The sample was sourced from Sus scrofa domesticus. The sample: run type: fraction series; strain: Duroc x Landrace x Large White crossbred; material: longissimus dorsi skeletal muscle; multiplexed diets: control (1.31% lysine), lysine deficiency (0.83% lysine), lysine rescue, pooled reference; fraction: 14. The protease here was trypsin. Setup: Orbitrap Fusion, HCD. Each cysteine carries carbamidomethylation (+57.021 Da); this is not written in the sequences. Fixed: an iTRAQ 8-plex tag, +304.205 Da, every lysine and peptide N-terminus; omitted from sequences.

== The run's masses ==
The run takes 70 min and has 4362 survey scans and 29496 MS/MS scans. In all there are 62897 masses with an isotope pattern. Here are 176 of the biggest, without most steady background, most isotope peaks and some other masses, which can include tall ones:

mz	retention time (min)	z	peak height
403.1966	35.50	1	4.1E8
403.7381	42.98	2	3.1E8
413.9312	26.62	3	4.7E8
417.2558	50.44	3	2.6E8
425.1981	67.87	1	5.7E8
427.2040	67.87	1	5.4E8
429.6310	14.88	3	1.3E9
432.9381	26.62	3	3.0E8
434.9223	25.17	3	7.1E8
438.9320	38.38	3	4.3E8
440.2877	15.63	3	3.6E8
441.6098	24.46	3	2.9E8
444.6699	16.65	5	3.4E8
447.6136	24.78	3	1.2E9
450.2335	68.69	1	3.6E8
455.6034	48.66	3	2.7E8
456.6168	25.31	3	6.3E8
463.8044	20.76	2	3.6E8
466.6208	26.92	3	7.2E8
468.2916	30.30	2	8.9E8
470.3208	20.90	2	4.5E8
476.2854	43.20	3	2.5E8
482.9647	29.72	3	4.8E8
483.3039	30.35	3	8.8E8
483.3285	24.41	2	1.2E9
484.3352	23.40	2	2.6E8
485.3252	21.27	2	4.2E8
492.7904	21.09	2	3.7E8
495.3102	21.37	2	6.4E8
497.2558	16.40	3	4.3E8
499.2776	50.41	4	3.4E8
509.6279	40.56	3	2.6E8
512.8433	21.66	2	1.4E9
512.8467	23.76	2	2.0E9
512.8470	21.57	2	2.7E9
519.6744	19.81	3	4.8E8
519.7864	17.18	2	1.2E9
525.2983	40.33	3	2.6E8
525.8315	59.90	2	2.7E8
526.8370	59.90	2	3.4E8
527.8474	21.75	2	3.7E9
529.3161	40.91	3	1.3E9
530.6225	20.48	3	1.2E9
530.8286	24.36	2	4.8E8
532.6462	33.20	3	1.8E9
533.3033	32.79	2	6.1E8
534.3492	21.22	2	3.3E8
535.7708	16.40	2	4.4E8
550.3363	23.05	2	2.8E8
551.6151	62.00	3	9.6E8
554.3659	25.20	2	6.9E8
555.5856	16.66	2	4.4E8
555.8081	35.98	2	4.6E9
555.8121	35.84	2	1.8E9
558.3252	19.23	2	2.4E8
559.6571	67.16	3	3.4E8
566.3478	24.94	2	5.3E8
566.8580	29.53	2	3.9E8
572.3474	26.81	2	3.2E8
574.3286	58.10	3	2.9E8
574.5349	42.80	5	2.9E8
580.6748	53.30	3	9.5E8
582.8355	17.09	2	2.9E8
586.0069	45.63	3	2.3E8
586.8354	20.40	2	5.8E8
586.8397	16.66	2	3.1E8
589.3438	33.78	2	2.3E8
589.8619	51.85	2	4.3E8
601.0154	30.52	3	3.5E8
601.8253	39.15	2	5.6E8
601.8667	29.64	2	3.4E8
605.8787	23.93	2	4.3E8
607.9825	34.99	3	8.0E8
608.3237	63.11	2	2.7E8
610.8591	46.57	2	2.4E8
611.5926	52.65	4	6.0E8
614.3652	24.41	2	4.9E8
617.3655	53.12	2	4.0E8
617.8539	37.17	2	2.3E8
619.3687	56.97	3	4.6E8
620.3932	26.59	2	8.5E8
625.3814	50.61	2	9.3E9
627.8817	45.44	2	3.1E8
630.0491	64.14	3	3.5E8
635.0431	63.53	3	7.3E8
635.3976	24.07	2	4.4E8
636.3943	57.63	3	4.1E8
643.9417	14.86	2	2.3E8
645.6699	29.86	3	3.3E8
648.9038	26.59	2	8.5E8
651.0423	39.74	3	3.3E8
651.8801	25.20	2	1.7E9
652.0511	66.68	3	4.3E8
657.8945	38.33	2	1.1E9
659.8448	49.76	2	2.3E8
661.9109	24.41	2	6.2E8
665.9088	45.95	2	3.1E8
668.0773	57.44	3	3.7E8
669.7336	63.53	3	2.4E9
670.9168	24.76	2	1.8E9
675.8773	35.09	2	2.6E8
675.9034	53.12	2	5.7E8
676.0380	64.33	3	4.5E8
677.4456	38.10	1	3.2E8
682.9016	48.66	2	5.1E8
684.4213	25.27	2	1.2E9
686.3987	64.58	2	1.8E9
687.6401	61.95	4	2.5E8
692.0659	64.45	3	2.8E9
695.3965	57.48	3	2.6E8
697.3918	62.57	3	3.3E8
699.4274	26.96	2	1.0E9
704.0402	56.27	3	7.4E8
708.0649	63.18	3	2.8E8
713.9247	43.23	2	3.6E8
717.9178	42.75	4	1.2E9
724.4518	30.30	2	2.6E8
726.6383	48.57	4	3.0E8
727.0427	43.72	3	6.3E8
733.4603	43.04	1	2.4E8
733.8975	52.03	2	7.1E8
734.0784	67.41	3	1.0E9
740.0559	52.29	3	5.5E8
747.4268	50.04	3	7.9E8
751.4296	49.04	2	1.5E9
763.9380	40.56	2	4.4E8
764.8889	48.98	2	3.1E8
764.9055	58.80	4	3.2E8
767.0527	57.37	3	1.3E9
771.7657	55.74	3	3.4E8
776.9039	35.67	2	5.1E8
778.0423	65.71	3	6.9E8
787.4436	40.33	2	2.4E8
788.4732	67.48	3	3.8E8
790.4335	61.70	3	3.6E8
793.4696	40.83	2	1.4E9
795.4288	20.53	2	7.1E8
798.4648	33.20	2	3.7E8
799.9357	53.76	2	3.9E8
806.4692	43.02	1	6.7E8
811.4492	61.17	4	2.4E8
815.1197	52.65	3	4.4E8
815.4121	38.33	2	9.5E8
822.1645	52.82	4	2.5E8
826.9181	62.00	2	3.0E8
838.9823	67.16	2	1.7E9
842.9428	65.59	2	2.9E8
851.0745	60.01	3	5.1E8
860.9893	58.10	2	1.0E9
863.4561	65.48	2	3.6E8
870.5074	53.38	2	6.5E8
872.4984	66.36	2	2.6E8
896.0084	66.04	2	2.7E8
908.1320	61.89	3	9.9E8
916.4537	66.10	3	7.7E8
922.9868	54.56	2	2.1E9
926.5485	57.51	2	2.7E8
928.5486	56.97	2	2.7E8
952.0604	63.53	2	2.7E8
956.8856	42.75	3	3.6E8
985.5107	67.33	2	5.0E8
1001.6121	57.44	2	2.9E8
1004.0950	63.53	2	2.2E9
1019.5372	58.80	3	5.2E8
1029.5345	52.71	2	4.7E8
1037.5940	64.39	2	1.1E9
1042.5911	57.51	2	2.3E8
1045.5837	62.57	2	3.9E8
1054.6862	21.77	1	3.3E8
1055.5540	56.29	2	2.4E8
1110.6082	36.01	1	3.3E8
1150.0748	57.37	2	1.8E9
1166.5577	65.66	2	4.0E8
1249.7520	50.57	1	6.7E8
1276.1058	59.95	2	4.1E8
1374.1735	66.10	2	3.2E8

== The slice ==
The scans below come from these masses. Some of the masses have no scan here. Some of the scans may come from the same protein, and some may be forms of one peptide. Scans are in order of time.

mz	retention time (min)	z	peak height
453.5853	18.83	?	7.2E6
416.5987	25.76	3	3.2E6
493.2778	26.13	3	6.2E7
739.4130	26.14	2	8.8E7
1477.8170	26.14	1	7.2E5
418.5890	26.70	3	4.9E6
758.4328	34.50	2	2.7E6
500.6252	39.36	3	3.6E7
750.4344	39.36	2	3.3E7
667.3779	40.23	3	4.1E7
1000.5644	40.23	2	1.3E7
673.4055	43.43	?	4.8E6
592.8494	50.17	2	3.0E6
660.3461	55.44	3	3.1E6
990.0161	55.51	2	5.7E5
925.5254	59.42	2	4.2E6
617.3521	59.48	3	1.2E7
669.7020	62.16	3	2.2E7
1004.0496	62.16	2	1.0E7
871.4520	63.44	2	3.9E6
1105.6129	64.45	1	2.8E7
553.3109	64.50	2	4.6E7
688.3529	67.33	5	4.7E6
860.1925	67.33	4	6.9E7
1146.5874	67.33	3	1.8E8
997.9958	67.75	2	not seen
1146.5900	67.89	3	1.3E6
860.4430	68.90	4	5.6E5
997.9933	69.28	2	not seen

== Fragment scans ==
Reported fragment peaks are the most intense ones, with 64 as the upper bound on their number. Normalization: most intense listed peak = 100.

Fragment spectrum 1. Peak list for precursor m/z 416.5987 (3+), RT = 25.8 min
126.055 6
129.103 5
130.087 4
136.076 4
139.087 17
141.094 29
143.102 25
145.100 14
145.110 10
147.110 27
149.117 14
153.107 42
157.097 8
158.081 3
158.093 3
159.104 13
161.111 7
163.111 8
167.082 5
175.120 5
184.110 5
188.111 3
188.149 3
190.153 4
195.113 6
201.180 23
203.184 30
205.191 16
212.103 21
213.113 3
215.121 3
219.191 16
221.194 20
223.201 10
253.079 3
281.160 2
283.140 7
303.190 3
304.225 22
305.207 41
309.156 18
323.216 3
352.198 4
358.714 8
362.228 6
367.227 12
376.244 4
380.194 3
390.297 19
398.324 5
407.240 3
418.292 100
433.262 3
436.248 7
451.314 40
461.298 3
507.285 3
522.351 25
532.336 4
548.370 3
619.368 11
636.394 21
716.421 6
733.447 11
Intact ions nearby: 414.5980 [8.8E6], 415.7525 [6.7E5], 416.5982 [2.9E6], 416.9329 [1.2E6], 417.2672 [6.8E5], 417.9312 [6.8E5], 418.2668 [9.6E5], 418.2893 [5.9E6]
Interpreted peaks:
* 451.314 = y1
* 636.394 = y4
* 733.447 = y5
* 367.227 = y5++
* 418.292 = b1
* 619.368 = y4-NH3
* 716.421 = y5-NH3
* 358.714 = y5-NH3++
* 407.240 = y6-NH3++
* 390.297 = a1
* 283.140 = internal PAGG
* 380.194 = internal PPAGG
Proposed peptide: LPPAGGK - toss-up, 50%

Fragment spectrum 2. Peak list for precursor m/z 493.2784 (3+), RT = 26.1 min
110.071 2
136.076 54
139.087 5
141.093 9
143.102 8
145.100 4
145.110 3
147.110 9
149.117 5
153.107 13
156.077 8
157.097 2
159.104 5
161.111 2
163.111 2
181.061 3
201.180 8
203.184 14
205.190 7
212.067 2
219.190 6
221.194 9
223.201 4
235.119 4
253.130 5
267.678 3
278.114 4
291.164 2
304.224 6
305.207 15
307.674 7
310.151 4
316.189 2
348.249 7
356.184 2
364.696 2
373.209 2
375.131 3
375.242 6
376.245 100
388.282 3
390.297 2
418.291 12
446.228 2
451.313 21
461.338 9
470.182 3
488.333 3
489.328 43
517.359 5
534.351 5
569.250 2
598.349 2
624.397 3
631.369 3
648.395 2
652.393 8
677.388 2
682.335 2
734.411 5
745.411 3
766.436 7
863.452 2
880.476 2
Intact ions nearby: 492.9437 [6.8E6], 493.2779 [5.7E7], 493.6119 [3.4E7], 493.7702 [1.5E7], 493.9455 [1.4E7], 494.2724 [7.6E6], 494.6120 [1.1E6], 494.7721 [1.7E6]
Interpreted peaks:
* 451.313 = y1
* 598.349 = y2
* 376.245 = b1
* 489.328 = b2
* 652.393 = b3
* 766.436 = b4
* 880.476 = b5
* 534.351 = y2-CH4SO
* 291.164 = y2-NH3++
* 648.395 = y3-CH4SO
* 863.452 = b5-NH3
* 348.249 = a1
* 461.338 = a2
* 624.397 = a3
* 278.114 = internal YN
* 136.076 = imm Y
Proposed peptide: AIYNNM(ox)K - near certain, 99%

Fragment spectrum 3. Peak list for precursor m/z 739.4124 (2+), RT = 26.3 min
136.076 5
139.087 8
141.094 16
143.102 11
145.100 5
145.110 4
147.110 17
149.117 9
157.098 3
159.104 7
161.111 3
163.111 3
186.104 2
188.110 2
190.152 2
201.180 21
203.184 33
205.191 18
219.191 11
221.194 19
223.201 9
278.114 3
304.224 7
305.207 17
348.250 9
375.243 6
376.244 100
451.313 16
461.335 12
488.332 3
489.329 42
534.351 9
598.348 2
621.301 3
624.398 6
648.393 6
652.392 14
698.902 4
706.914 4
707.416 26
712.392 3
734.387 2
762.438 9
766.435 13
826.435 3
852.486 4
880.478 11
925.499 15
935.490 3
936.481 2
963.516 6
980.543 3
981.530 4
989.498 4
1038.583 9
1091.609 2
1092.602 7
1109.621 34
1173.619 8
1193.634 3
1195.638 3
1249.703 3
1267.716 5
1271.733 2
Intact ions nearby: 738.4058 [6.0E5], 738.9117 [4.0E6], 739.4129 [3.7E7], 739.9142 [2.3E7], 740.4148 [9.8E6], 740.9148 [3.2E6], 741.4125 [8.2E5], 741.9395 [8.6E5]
The same neutral mass as scan 2, at another charge and at about the same time. Recurring here: scan 2's b1, b2, b3, b4, b5, y1 and y2.
Interpreted peaks:
* 451.313 = y1
* 598.348 = y2
* 712.392 = y3
* 826.435 = y4
* 989.498 = y5
* 376.244 = b1
* 489.329 = b2
* 652.392 = b3
* 766.435 = b4
* 880.478 = b5
* 534.351 = y2-CH4SO
* 648.393 = y3-CH4SO
* 762.438 = y4-CH4SO
* 925.499 = y5-CH4SO
* 1038.583 = y6-CH4SO
* 963.516 = b6-CH4SO
* 348.250 = a1
* 461.335 = a2
* 624.398 = a3
* 852.486 = a5
* 707.416 = precursor-CH4SO++
* 136.076 = imm Y
Proposed peptide: AIYNNM(ox)K - near certain, 99%

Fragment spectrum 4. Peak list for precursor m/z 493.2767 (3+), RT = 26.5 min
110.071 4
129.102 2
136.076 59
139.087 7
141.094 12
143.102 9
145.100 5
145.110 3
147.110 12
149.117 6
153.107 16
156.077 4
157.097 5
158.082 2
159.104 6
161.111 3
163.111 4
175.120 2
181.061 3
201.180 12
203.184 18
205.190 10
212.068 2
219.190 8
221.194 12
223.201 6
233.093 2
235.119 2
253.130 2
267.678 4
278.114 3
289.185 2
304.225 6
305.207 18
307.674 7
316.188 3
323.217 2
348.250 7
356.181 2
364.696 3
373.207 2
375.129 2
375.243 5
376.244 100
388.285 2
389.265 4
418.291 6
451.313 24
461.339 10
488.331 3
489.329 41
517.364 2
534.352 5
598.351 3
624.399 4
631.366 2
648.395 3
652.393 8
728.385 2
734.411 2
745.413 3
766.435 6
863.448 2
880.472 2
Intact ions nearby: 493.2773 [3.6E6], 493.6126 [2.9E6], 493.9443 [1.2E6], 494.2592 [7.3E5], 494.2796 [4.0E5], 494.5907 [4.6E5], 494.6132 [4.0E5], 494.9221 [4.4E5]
Same neutral mass as scan 3, in a different charge state and at about the same time. The peaks in common include that scan's b1, b2, b3, b4, b5, y1 and y2.
Interpreted peaks:
* 451.313 = y1
* 598.351 = y2
* 376.244 = b1
* 489.329 = b2
* 652.393 = b3
* 766.435 = b4
* 880.472 = b5
* 534.352 = y2-CH4SO
* 648.395 = y3-CH4SO
* 863.448 = b5-NH3
* 348.250 = a1
* 461.339 = a2
* 624.399 = a3
* 136.076 = imm Y
* 305.207 = tag ion
Proposed peptide: AIYNNM(ox)K - near certain, 99%

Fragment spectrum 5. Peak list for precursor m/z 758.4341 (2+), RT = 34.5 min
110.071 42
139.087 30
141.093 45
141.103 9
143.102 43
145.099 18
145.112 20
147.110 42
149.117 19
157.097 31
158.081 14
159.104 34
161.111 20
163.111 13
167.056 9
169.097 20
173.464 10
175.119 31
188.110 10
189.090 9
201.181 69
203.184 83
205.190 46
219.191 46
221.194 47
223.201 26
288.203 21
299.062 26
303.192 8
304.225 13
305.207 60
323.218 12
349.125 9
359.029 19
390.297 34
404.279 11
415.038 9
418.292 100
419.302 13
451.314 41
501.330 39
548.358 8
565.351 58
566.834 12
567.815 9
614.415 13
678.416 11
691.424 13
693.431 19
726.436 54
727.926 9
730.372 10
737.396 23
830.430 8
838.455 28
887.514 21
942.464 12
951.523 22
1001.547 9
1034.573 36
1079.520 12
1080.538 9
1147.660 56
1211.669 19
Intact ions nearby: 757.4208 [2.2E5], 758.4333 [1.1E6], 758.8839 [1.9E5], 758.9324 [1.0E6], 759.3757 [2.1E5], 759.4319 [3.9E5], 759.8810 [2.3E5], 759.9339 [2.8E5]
Interpreted peaks:
* 451.314 = y1
* 565.351 = y2
* 737.396 = y4
* 838.455 = y5
* 418.292 = b1
* 678.416 = b3
* 951.523 = b6
* 1034.573 = y7-CH4SO
* 1080.538 = y7-H2O
* 501.330 = b2-CH4SO
* 614.415 = b3-CH4SO
* 1001.547 = b7-CH4SO
* 390.297 = a1
* 305.207 = tag ion
Proposed peptide: IM(ox)ITGDNK - near certain, 98%

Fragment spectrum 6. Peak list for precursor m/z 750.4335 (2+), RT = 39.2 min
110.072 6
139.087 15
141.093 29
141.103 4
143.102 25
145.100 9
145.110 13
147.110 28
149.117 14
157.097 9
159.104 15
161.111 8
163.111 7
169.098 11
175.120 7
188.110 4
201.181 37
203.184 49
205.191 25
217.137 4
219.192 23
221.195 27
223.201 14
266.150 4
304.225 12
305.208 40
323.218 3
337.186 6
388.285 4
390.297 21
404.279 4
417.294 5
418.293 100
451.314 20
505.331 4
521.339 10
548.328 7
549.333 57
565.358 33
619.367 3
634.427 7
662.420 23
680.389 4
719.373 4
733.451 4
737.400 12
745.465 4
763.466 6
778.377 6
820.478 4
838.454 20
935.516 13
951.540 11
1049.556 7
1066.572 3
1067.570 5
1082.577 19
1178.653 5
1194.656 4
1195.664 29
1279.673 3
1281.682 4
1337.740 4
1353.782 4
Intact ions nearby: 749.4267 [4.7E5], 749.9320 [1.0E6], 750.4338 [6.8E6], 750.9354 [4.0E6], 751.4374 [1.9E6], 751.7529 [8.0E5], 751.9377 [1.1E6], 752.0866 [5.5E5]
Relative to scan 5, this peptide measures about 16.00 Da lighter. Recurring here: scan 5's b1, y1, y2, y4 and y5. Moved by the same mass: scan 5's b3 to 662.420, b6 to 935.516.
Interpreted peaks:
* 451.314 = y1
* 565.358 = y2
* 680.389 = y3
* 737.400 = y4
* 838.454 = y5
* 951.540 = y6
* 1082.577 = y7
* 418.293 = b1
* 549.333 = b2
* 662.420 = b3
* 763.466 = b4
* 820.478 = b5
* 935.516 = b6
* 1049.556 = b7
* 548.328 = y2-NH3
* 745.465 = b4-H2O
* 390.297 = a1
* 521.339 = a2
* 634.427 = a3
Proposed peptide: IMITGDNK - near certain, 99%

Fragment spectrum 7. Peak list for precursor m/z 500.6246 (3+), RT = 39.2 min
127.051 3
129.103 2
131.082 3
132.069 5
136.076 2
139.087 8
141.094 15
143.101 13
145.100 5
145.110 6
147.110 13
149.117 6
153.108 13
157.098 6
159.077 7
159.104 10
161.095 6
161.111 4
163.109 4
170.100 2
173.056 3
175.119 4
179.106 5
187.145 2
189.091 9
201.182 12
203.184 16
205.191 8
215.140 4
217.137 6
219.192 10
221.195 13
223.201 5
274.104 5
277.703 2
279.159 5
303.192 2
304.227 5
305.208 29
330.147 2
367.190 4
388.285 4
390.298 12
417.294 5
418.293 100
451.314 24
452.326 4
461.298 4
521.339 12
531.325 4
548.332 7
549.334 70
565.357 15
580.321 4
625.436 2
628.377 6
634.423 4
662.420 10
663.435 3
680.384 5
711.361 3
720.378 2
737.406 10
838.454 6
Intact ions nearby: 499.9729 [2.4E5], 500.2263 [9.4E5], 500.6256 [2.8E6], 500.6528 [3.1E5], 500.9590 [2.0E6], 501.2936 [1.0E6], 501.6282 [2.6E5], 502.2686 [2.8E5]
Same neutral mass as scan 6, in a different charge state and at about the same time. Shared peaks include scan 6's b1, b2, b3, y1, y2, y3, y4 and y5.
Interpreted peaks:
* 451.314 = y1
* 565.357 = y2
* 680.384 = y3
* 737.406 = y4
* 838.454 = y5
* 418.293 = b1
* 549.334 = b2
* 662.420 = b3
* 548.332 = y2-NH3
* 720.378 = y4-NH3
* 531.325 = b2-H2O
* 390.298 = a1
* 521.339 = a2
* 634.423 = a3
* 131.082 = internal TG-CO
* 159.077 = internal TG
* 173.056 = internal GD
* 187.145 = internal IT-CO
* 215.140 = internal IT
* 274.104 = internal TGD
* 305.208 = tag ion
Proposed peptide: IMITGDNK - near certain, 99%

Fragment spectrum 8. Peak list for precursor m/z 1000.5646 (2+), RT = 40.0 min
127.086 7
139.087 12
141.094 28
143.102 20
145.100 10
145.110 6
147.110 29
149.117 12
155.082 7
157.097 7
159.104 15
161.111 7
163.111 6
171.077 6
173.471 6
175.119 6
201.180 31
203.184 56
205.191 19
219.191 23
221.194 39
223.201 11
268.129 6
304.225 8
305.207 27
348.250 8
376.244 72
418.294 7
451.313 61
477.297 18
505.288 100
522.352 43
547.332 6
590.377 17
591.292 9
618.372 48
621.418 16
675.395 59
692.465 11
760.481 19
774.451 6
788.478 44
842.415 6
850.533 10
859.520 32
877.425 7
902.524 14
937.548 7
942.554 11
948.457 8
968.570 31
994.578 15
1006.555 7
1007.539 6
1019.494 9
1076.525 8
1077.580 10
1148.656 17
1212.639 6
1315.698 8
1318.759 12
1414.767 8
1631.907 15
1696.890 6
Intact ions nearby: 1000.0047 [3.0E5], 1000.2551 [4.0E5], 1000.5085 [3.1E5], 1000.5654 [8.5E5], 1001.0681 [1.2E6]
Interpreted peaks:
* 451.313 = y1
* 522.352 = y2
* 621.418 = y3
* 692.465 = y4
* 850.533 = y6
* 937.548 = y7
* 994.578 = y8
* 1212.639 = y10
* 376.244 = b1
* 505.288 = b2
* 618.372 = b3
* 675.395 = b4
* 788.478 = b5
* 859.520 = b6
* 1006.555 = b7
* 1148.656 = y10-CH4SO
* 1318.759 = y12-CH4SO
* 942.554 = b7-CH4SO
* 1414.767 = b13-CH4SO
* 348.250 = a1
* 477.297 = a2
* 590.377 = a3
* 760.481 = a5
* 968.570 = precursor-CH4SO++
Proposed peptide: AEIGIAM(ox)GSGTAVAK - near certain, 99%

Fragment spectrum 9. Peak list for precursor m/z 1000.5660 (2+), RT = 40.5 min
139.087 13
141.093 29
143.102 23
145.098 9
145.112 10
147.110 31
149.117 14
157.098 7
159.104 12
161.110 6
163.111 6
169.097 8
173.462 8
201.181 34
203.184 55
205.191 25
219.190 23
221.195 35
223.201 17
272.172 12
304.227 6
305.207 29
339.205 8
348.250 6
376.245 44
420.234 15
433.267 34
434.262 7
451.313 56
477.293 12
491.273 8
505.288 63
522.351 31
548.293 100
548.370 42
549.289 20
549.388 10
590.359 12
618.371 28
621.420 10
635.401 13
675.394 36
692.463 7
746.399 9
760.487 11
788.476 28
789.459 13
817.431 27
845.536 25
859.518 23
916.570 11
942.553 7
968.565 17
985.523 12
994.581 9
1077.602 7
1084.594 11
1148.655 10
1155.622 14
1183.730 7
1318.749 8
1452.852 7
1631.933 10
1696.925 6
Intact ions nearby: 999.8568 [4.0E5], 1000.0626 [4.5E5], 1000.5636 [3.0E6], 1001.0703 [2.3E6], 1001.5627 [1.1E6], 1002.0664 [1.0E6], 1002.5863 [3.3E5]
The same precursor as scan 8 and at about the same time. Recurring here: that scan's b4, b5, b6, y1, y2, y3, y4 and y8.
Interpreted peaks:
* 451.313 = y1
* 522.351 = y2
* 621.420 = y3
* 692.463 = y4
* 994.581 = y8
* 376.245 = b1
* 505.288 = b2
* 618.371 = b3
* 675.394 = b4
* 788.476 = b5
* 859.518 = b6
* 1148.655 = y10-CH4SO
* 1318.749 = y12-CH4SO
* 942.553 = b7-CH4SO
* 348.250 = a1
* 477.293 = a2
* 968.565 = precursor-CH4SO++
Proposed peptide: AEIGIAM(ox)GSGTAVAK - near certain, 99%

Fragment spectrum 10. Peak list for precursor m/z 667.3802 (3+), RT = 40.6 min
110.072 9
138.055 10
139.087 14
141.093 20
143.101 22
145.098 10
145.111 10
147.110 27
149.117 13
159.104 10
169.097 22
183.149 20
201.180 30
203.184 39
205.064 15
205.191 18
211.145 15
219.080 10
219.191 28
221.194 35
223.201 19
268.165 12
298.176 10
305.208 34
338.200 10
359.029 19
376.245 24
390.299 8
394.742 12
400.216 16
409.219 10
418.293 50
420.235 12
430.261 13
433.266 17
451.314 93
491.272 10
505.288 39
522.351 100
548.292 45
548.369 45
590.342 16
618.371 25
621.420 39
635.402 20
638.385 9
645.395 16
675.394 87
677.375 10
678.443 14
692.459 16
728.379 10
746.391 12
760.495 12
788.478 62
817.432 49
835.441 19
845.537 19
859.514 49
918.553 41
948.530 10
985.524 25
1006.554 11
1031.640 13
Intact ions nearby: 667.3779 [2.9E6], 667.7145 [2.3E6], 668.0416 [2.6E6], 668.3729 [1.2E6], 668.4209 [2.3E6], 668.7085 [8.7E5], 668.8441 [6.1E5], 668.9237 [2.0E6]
Same neutral mass as scan 9, in a different charge state and at about the same time. Recurring here: scan 9's b3, b4, b5, b6, y1, y2, y3 and y4.
Interpreted peaks:
* 451.314 = y1
* 522.351 = y2
* 621.420 = y3
* 692.459 = y4
* 376.245 = b1
* 505.288 = b2
* 618.371 = b3
* 675.394 = b4
* 788.478 = b5
* 859.514 = b6
* 1006.554 = b7
Proposed peptide: AEIGIAM(ox)GSGTAVAK - near certain, 99%

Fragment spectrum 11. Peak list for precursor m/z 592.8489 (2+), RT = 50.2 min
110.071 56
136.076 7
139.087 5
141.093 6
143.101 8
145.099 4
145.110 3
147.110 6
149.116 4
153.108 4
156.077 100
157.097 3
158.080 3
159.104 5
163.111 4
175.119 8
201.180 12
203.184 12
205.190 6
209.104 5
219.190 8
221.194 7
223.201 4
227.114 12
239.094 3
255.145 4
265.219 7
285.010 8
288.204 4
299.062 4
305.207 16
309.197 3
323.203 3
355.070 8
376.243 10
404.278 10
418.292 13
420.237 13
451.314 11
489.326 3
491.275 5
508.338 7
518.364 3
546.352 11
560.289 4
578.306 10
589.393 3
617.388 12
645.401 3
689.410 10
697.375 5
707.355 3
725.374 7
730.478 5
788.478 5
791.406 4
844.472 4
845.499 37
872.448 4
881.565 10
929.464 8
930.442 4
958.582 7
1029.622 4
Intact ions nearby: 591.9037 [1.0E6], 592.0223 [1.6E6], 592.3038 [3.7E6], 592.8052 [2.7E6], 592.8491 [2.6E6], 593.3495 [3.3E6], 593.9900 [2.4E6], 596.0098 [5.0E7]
Interpreted peaks:
* 156.077 = y1
* 227.114 = y2
* 418.292 = b1
* 546.352 = b2
* 617.388 = b3
* 730.478 = b4
* 845.499 = b5
* 958.582 = b6
* 1029.622 = b7
* 209.104 = y2-H2O
* 518.364 = a2
* 589.393 = a3
* 110.071 = imm H
Proposed peptide: LQALDLAH - near certain, 99%

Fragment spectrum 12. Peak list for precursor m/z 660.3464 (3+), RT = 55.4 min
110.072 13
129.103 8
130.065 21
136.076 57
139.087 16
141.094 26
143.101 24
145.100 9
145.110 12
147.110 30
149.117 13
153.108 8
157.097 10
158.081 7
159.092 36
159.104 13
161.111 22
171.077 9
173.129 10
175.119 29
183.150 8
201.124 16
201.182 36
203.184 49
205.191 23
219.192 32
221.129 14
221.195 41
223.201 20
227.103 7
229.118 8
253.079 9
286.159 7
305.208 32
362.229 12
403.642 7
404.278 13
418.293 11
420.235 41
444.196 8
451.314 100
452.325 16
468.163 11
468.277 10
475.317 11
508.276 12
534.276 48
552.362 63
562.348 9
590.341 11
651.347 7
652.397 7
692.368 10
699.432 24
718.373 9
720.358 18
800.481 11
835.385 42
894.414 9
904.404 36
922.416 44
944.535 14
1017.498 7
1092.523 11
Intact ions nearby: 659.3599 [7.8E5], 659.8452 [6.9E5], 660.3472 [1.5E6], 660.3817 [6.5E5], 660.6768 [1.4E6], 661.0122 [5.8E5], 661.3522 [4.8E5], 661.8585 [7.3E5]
Interpreted peaks:
* 451.314 = y1
* 552.362 = y2
* 699.432 = y3
* 800.481 = y4
* 944.535 = y6
* 420.235 = b1
* 534.276 = b2
* 720.358 = b3
* 835.385 = b4
* 922.416 = b5
* 1092.523 = b7
* 904.404 = b5-H2O
* 1017.498 = b6-H2O
* 692.368 = a3
* 159.092 = imm W
Proposed peptide: DNWDSLGSTFTK - near certain, 99%

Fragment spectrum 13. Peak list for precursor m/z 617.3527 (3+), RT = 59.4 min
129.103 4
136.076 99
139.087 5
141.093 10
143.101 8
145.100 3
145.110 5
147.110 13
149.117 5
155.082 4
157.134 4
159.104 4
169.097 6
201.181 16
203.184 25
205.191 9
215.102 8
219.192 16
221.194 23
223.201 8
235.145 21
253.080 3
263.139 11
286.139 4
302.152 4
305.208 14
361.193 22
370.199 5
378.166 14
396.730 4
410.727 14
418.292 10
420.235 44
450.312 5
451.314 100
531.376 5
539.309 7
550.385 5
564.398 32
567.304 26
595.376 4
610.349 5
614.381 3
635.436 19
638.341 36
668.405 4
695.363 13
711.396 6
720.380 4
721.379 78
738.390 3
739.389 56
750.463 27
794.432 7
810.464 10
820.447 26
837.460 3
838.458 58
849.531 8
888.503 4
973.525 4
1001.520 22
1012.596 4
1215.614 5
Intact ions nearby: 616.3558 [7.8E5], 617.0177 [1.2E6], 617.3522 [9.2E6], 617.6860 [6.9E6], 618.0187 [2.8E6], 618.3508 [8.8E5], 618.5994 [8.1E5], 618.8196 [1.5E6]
Interpreted peaks:
* 451.314 = y1
* 564.398 = y2
* 635.436 = y3
* 750.463 = y4
* 849.531 = y5
* 1012.596 = y6
* 420.235 = b1
* 567.304 = b2
* 638.341 = b3
* 739.389 = b4
* 838.458 = b5
* 1001.520 = b6
* 1215.614 = b8
* 721.379 = b4-H2O
* 820.447 = b5-H2O
* 539.309 = a2
* 610.349 = a3
* 711.396 = a4
* 810.464 = a5
* 973.525 = a6
* 215.102 = internal VD
* 235.145 = internal VY-CO
* 263.139 = internal VY
* 286.139 = internal VDA
* 378.166 = internal YVD
* 136.076 = imm Y
Proposed peptide: DFATVYVDAIK - near certain, 99%

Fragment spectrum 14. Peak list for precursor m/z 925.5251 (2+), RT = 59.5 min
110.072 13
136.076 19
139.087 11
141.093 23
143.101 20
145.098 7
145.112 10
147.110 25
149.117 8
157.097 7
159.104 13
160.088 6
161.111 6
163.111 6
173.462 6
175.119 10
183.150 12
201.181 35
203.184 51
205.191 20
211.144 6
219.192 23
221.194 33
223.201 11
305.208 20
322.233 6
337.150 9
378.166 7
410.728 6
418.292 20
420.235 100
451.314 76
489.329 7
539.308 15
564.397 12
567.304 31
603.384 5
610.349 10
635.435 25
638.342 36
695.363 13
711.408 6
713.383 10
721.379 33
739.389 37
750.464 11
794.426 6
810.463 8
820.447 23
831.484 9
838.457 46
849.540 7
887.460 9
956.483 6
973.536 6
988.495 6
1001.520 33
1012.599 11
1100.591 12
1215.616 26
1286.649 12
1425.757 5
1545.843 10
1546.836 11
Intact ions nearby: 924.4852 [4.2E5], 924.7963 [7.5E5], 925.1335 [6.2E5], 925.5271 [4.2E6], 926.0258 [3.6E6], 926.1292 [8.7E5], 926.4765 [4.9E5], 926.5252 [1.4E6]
Same neutral mass as scan 13, in a different charge state and at about the same time. Shared peaks include scan 13's b6, b8, y1, y2, y3, y4, y5 and y6.
Interpreted peaks:
* 451.314 = y1
* 564.397 = y2
* 635.435 = y3
* 750.464 = y4
* 849.540 = y5
* 1012.599 = y6
* 420.235 = b1
* 567.304 = b2
* 638.342 = b3
* 739.389 = b4
* 838.457 = b5
* 1001.520 = b6
* 1100.591 = b7
* 1215.616 = b8
* 1286.649 = b9
* 721.379 = b4-H2O
* 820.447 = b5-H2O
* 539.308 = a2
* 610.349 = a3
* 810.463 = a5
* 378.166 = internal YVD
* 136.076 = imm Y
Proposed peptide: DFATVYVDAIK - near certain, 99%

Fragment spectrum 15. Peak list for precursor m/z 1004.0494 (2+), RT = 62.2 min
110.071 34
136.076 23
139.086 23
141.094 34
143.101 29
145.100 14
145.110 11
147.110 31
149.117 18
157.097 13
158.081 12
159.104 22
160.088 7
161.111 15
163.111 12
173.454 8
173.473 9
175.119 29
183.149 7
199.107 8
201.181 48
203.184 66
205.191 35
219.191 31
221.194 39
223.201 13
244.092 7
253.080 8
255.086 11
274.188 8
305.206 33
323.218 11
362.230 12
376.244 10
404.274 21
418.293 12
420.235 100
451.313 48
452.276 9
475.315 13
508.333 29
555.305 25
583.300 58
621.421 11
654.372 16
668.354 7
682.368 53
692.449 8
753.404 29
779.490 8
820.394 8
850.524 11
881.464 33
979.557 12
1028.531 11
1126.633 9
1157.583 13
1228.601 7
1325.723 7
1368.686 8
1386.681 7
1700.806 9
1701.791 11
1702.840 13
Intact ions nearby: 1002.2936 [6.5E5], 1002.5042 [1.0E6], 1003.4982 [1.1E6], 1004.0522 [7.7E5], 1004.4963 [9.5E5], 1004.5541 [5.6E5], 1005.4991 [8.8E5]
Interpreted peaks:
* 451.313 = y1
* 508.333 = y2
* 621.421 = y3
* 692.449 = y4
* 779.490 = y5
* 850.524 = y6
* 979.557 = y7
* 1126.633 = y8
* 1325.723 = y10
* 420.235 = b1
* 583.300 = b2
* 682.368 = b3
* 753.404 = b4
* 881.464 = b5
* 1028.531 = b6
* 1157.583 = b7
* 1228.601 = b8
* 1386.681 = b10
* 1368.686 = b10-H2O
* 555.305 = a2
* 654.372 = a3
* 136.076 = imm Y
Proposed peptide: DYVAQFEASALGK - near certain, 99%

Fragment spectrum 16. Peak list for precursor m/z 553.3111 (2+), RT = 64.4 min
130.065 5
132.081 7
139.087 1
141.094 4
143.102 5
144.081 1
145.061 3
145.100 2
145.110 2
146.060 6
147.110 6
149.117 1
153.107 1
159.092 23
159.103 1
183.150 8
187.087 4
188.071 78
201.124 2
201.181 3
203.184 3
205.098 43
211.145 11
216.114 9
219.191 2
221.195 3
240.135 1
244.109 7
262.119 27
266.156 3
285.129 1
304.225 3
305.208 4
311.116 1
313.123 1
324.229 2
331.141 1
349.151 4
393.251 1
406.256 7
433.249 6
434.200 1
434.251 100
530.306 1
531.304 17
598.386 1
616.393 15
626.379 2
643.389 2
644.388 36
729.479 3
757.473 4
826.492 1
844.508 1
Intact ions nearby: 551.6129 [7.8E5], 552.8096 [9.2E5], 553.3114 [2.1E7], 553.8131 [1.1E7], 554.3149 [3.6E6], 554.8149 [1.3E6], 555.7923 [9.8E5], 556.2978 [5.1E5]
Interpreted peaks:
* 205.098 = y1
* 262.119 = y2
* 349.151 = y3
* 434.251 = b1
* 531.304 = b2
* 644.388 = b3
* 757.473 = b4
* 844.508 = b5
* 187.087 = y1-H2O
* 244.109 = y2-H2O
* 331.141 = y3-H2O
* 626.379 = b3-H2O
* 826.492 = b5-H2O
* 406.256 = a1
* 616.393 = a3
* 729.479 = a4
* 145.061 = internal SG
* 183.150 = internal PL-CO
* 201.124 = internal IS
* 211.145 = internal PL
* 324.229 = internal PLI
* 159.092 = imm W
Proposed peptide: EPLISGW - near certain, 99%

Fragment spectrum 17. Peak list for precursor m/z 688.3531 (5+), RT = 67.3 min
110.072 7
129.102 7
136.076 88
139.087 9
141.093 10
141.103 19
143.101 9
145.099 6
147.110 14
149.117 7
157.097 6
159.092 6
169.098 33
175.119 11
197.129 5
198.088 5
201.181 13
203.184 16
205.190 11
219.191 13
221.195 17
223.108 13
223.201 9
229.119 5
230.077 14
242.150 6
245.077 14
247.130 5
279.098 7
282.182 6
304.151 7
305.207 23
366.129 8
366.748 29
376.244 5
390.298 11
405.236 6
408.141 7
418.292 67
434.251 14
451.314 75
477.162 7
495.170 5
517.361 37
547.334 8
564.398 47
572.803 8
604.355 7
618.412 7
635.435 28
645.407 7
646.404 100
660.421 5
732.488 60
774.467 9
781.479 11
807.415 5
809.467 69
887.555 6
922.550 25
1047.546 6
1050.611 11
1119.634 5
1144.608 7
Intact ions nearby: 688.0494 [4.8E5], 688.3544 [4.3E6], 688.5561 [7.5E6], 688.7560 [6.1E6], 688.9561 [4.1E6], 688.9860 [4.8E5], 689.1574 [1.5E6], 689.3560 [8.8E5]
Interpreted peaks:
* 451.314 = y1
* 564.398 = y2
* 635.435 = y3
* 732.488 = y4
* 366.748 = y4++
* 418.292 = b1
* 517.361 = b2
* 646.404 = b3
* 809.467 = b4
* 922.550 = b5
* 1050.611 = b6
* 1119.634 = b7-H2O
* 390.298 = a1
* 618.412 = a3
* 129.102 = internal GV-CO
* 141.103 = internal AP-CO
* 157.097 = internal GV
* 169.098 = internal AP
* 229.119 = internal VE
* 230.077 = internal ND
* 242.150 = internal LQ
* 245.077 = internal DE
* 279.098 = internal YD
* 366.129 = internal SYD
* 408.141 = internal YDE
* 495.170 = internal SYDE
* 136.076 = imm Y
Proposed peptide: IVEYLQSYDEITAM(ox)TGDGVNDAPALK - very likely, 90%

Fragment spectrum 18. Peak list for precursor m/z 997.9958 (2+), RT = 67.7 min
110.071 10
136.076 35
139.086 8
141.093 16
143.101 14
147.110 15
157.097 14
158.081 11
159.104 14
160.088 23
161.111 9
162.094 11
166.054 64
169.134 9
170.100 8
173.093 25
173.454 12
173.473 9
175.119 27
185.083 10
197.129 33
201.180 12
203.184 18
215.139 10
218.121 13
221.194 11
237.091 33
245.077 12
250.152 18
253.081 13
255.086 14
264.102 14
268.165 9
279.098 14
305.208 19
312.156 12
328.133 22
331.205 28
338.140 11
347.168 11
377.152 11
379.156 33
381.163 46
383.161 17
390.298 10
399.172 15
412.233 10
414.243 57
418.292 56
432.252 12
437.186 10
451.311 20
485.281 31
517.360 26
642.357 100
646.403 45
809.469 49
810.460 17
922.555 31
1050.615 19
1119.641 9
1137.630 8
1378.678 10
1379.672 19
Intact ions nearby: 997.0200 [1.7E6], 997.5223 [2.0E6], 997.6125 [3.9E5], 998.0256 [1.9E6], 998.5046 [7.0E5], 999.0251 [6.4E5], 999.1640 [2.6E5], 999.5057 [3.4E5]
Against scan 17, this peptide measures about 1442.75 Da lighter. The peaks in common include that scan's b1, b2, b3, b4, b5 and b6.
Interpreted peaks:
* 166.054 = y1
* 237.091 = y2
* 338.140 = y3
* 418.292 = b1
* 517.360 = b2
* 646.403 = b3
* 809.469 = b4
* 922.555 = b5
* 1050.615 = b6
* 1137.630 = b7
* 173.093 = y2-CH4SO
* 1119.641 = b7-H2O
* 390.298 = a1
* 136.076 = imm Y
Proposed peptide: IVEYLQSYDEITAM(ox) - near certain, 99%

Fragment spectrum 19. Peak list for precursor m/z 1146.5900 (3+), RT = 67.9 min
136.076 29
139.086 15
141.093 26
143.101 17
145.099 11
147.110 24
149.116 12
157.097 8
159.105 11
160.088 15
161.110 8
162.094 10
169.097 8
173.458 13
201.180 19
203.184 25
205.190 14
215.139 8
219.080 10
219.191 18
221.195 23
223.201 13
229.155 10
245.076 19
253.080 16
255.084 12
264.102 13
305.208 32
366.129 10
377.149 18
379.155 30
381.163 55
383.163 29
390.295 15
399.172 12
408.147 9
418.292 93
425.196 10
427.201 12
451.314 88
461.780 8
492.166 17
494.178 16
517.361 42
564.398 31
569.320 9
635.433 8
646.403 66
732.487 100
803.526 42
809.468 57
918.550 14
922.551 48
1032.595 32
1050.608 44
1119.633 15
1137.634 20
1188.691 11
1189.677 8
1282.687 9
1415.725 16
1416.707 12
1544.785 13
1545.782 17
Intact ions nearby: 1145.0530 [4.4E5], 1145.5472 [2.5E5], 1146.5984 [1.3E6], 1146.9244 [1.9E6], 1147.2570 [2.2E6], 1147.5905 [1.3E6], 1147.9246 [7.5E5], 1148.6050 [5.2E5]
The same neutral mass as scan 17, in a different charge state. The peaks in common include that scan's b3, b4, b5, b6, y1, y2, y3 and y4.
Interpreted peaks:
* 451.314 = y1
* 564.398 = y2
* 635.433 = y3
* 732.487 = y4
* 803.526 = y5
* 918.550 = y6
* 1032.595 = y7
* 1188.691 = y9
* 418.292 = b1
* 517.361 = b2
* 646.403 = b3
* 809.468 = b4
* 922.551 = b5
* 1050.608 = b6
* 1137.634 = b7
* 1415.725 = b9
* 1544.785 = b10
* 1119.633 = b7-H2O
* 1282.687 = b8-H2O
* 390.295 = a1
* 157.097 = internal GV
* 169.097 = internal AP
* 215.139 = internal IT
* 219.080 = internal AM(ox)
* 245.076 = internal DE
* 366.129 = internal SYD
* 377.149 = internal AM(ox)TG
* 136.076 = imm Y
* 1545.782 = b10 isotope
Proposed peptide: IVEYLQSYDEITAM(ox)TGDGVNDAPALK - near certain, 99%

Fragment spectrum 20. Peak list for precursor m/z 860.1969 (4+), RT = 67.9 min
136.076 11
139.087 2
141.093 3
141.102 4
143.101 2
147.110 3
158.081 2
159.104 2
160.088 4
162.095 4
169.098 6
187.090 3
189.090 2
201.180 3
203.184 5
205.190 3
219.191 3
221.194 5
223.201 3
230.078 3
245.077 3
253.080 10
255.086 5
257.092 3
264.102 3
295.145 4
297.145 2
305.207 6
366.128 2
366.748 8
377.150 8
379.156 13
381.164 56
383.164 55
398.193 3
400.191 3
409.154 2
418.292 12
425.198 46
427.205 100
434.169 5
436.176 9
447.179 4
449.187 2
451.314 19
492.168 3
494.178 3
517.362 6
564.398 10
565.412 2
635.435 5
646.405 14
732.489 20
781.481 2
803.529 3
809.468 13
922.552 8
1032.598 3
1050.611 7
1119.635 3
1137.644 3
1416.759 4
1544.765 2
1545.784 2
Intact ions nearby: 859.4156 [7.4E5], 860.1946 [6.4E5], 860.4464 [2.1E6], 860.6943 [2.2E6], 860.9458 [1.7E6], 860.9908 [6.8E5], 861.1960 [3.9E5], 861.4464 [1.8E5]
The same neutral mass as scan 19, in a different charge state and at about the same time. Recurring here: scan 19's b7, b10, y1, y2, y3, y4, y5 and y7.
Interpreted peaks:
* 451.314 = y1
* 564.398 = y2
* 635.435 = y3
* 732.489 = y4
* 366.748 = y4++
* 803.529 = y5
* 1032.598 = y7
* 418.292 = b1
* 517.362 = b2
* 646.405 = b3
* 809.468 = b4
* 922.552 = b5
* 1050.611 = b6
* 1137.644 = b7
* 1544.765 = b10
* 1119.635 = b7-H2O
* 230.078 = internal GDG
* 366.128 = internal SYD
* 377.150 = internal AM(ox)TG
* 379.156 = internal QSY
* 136.076 = imm Y
Proposed peptide: IVEYLQSYDEITAM(ox)TGDGVNDAPALK - near certain, 99%

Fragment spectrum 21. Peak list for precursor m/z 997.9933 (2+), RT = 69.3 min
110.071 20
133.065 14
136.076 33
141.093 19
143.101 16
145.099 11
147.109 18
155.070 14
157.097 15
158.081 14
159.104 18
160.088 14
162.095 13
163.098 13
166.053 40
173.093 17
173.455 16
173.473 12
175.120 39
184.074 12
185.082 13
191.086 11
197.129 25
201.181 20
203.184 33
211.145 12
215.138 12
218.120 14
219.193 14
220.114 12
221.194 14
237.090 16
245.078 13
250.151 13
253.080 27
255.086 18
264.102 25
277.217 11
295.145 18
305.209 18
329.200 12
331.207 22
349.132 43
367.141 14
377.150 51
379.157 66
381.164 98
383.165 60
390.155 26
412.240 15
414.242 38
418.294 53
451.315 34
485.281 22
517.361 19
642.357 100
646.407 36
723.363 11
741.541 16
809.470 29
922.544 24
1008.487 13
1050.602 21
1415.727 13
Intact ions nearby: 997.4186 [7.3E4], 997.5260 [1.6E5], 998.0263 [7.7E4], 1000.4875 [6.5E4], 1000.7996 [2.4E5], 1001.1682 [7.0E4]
Same precursor as scan 18, but 2 min later. Shared peaks include scan 18's b1, b2, b3, b4, b5, b6, y1 and y2.
Interpreted peaks:
* 166.053 = y1
* 237.090 = y2
* 418.294 = b1
* 517.361 = b2
* 646.407 = b3
* 809.470 = b4
* 922.544 = b5
* 1050.602 = b6
* 1415.727 = b9
* 173.093 = y2-CH4SO
* 136.076 = imm Y
* 305.209 = tag ion
Proposed peptide: IVEYLQSYDEITAM(ox) - near certain, 99%

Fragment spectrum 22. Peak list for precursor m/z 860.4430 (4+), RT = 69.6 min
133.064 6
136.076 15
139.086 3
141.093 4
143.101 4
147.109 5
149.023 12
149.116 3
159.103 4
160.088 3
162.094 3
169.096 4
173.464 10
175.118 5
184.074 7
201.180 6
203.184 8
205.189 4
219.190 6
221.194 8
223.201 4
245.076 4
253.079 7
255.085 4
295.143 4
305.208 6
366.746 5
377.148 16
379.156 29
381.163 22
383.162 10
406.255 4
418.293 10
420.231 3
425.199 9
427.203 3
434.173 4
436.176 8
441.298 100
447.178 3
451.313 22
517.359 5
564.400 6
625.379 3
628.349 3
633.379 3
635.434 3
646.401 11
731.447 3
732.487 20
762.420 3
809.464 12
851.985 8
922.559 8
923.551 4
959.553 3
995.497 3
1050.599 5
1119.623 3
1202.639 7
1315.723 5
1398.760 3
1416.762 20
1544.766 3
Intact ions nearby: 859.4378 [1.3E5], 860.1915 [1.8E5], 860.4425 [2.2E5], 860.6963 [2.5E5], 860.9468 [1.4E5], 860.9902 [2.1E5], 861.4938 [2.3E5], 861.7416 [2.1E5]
Interpreted peaks:
* 451.313 = y1
* 564.400 = y2
* 635.434 = y3
* 732.487 = y4
* 366.746 = y4++
* 418.293 = b1
* 517.359 = b2
* 646.401 = b3
* 809.464 = b4
* 1050.599 = b6
* 1544.766 = b10
* 1119.623 = b7-H2O
* 377.148 = internal AM(ox)TG
* 379.156 = internal QSY
* 136.076 = imm Y
* 305.208 = tag ion
Proposed peptide: IVEYLQSYDEITAM(ox)TGDGVNDAPALK as its M+1 isotope - very likely, 85%

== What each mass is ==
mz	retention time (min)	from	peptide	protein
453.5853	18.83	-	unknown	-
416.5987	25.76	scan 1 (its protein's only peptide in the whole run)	LPPAGGK (uncertain)	Tetraspanin-1 (A0A8D1JIX7), if the peptide is right (rests on one peptide)
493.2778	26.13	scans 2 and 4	AIYNNM(ox)K	ATP2A1
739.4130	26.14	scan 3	AIYNNM(ox)K	ATP2A1
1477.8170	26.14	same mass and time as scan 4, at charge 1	AIYNNM(ox)K	ATP2A1
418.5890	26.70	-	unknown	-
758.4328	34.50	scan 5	IM(ox)ITGDNK	ATP2A1
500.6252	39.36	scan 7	IMITGDNK	ATP2A1
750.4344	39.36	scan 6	IMITGDNK	ATP2A1
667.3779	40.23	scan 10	AEIGIAM(ox)GSGTAVAK	ATP2A1
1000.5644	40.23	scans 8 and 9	AEIGIAM(ox)GSGTAVAK	ATP2A1
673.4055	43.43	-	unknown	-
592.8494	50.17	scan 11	LQALDLAH	ATP2A1
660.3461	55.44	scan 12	DNWDSLGSTFTK	APOA1
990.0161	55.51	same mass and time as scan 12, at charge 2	DNWDSLGSTFTK	APOA1
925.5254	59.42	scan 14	DFATVYVDAIK	APOA1
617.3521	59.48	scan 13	DFATVYVDAIK	APOA1
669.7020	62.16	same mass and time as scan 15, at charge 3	DYVAQFEASALGK	APOA1
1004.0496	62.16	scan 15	DYVAQFEASALGK	APOA1
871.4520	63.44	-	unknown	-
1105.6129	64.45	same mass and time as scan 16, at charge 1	EPLISGW	ATP2A1
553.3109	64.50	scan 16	EPLISGW	ATP2A1
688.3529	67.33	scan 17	IVEYLQSYDEITAM(ox)TGDGVNDAPALK	ATP2A1
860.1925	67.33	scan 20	IVEYLQSYDEITAM(ox)TGDGVNDAPALK	ATP2A1
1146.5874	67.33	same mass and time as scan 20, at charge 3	IVEYLQSYDEITAM(ox)TGDGVNDAPALK	ATP2A1
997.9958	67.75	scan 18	IVEYLQSYDEITAM(ox)	ATP2A1
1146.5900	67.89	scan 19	IVEYLQSYDEITAM(ox)TGDGVNDAPALK	ATP2A1
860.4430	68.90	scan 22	IVEYLQSYDEITAM(ox)TGDGVNDAPALK as its M+1 isotope	ATP2A1
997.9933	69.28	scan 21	IVEYLQSYDEITAM(ox)	ATP2A1

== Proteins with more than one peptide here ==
- Scans 2, 3, 4, 5, 6, 7, 8, 9, 10, 11, 16, 17, 18, 19, 20, 21 and 22: 7 peptides of Calcium-transporting ATPase (ATP2A1, A0A8D1AY45). These scans cover residues 621-628, 686-711, 713-727, 751-757, 825-831 and 958-965 of its 1078 residues.
- Scans 12, 13, 14 and 15: 3 peptides of Apolipoprotein A-I (APOA1, P18648). These scans cover residues 36-46, 51-63 and 71-82 of its 265 residues.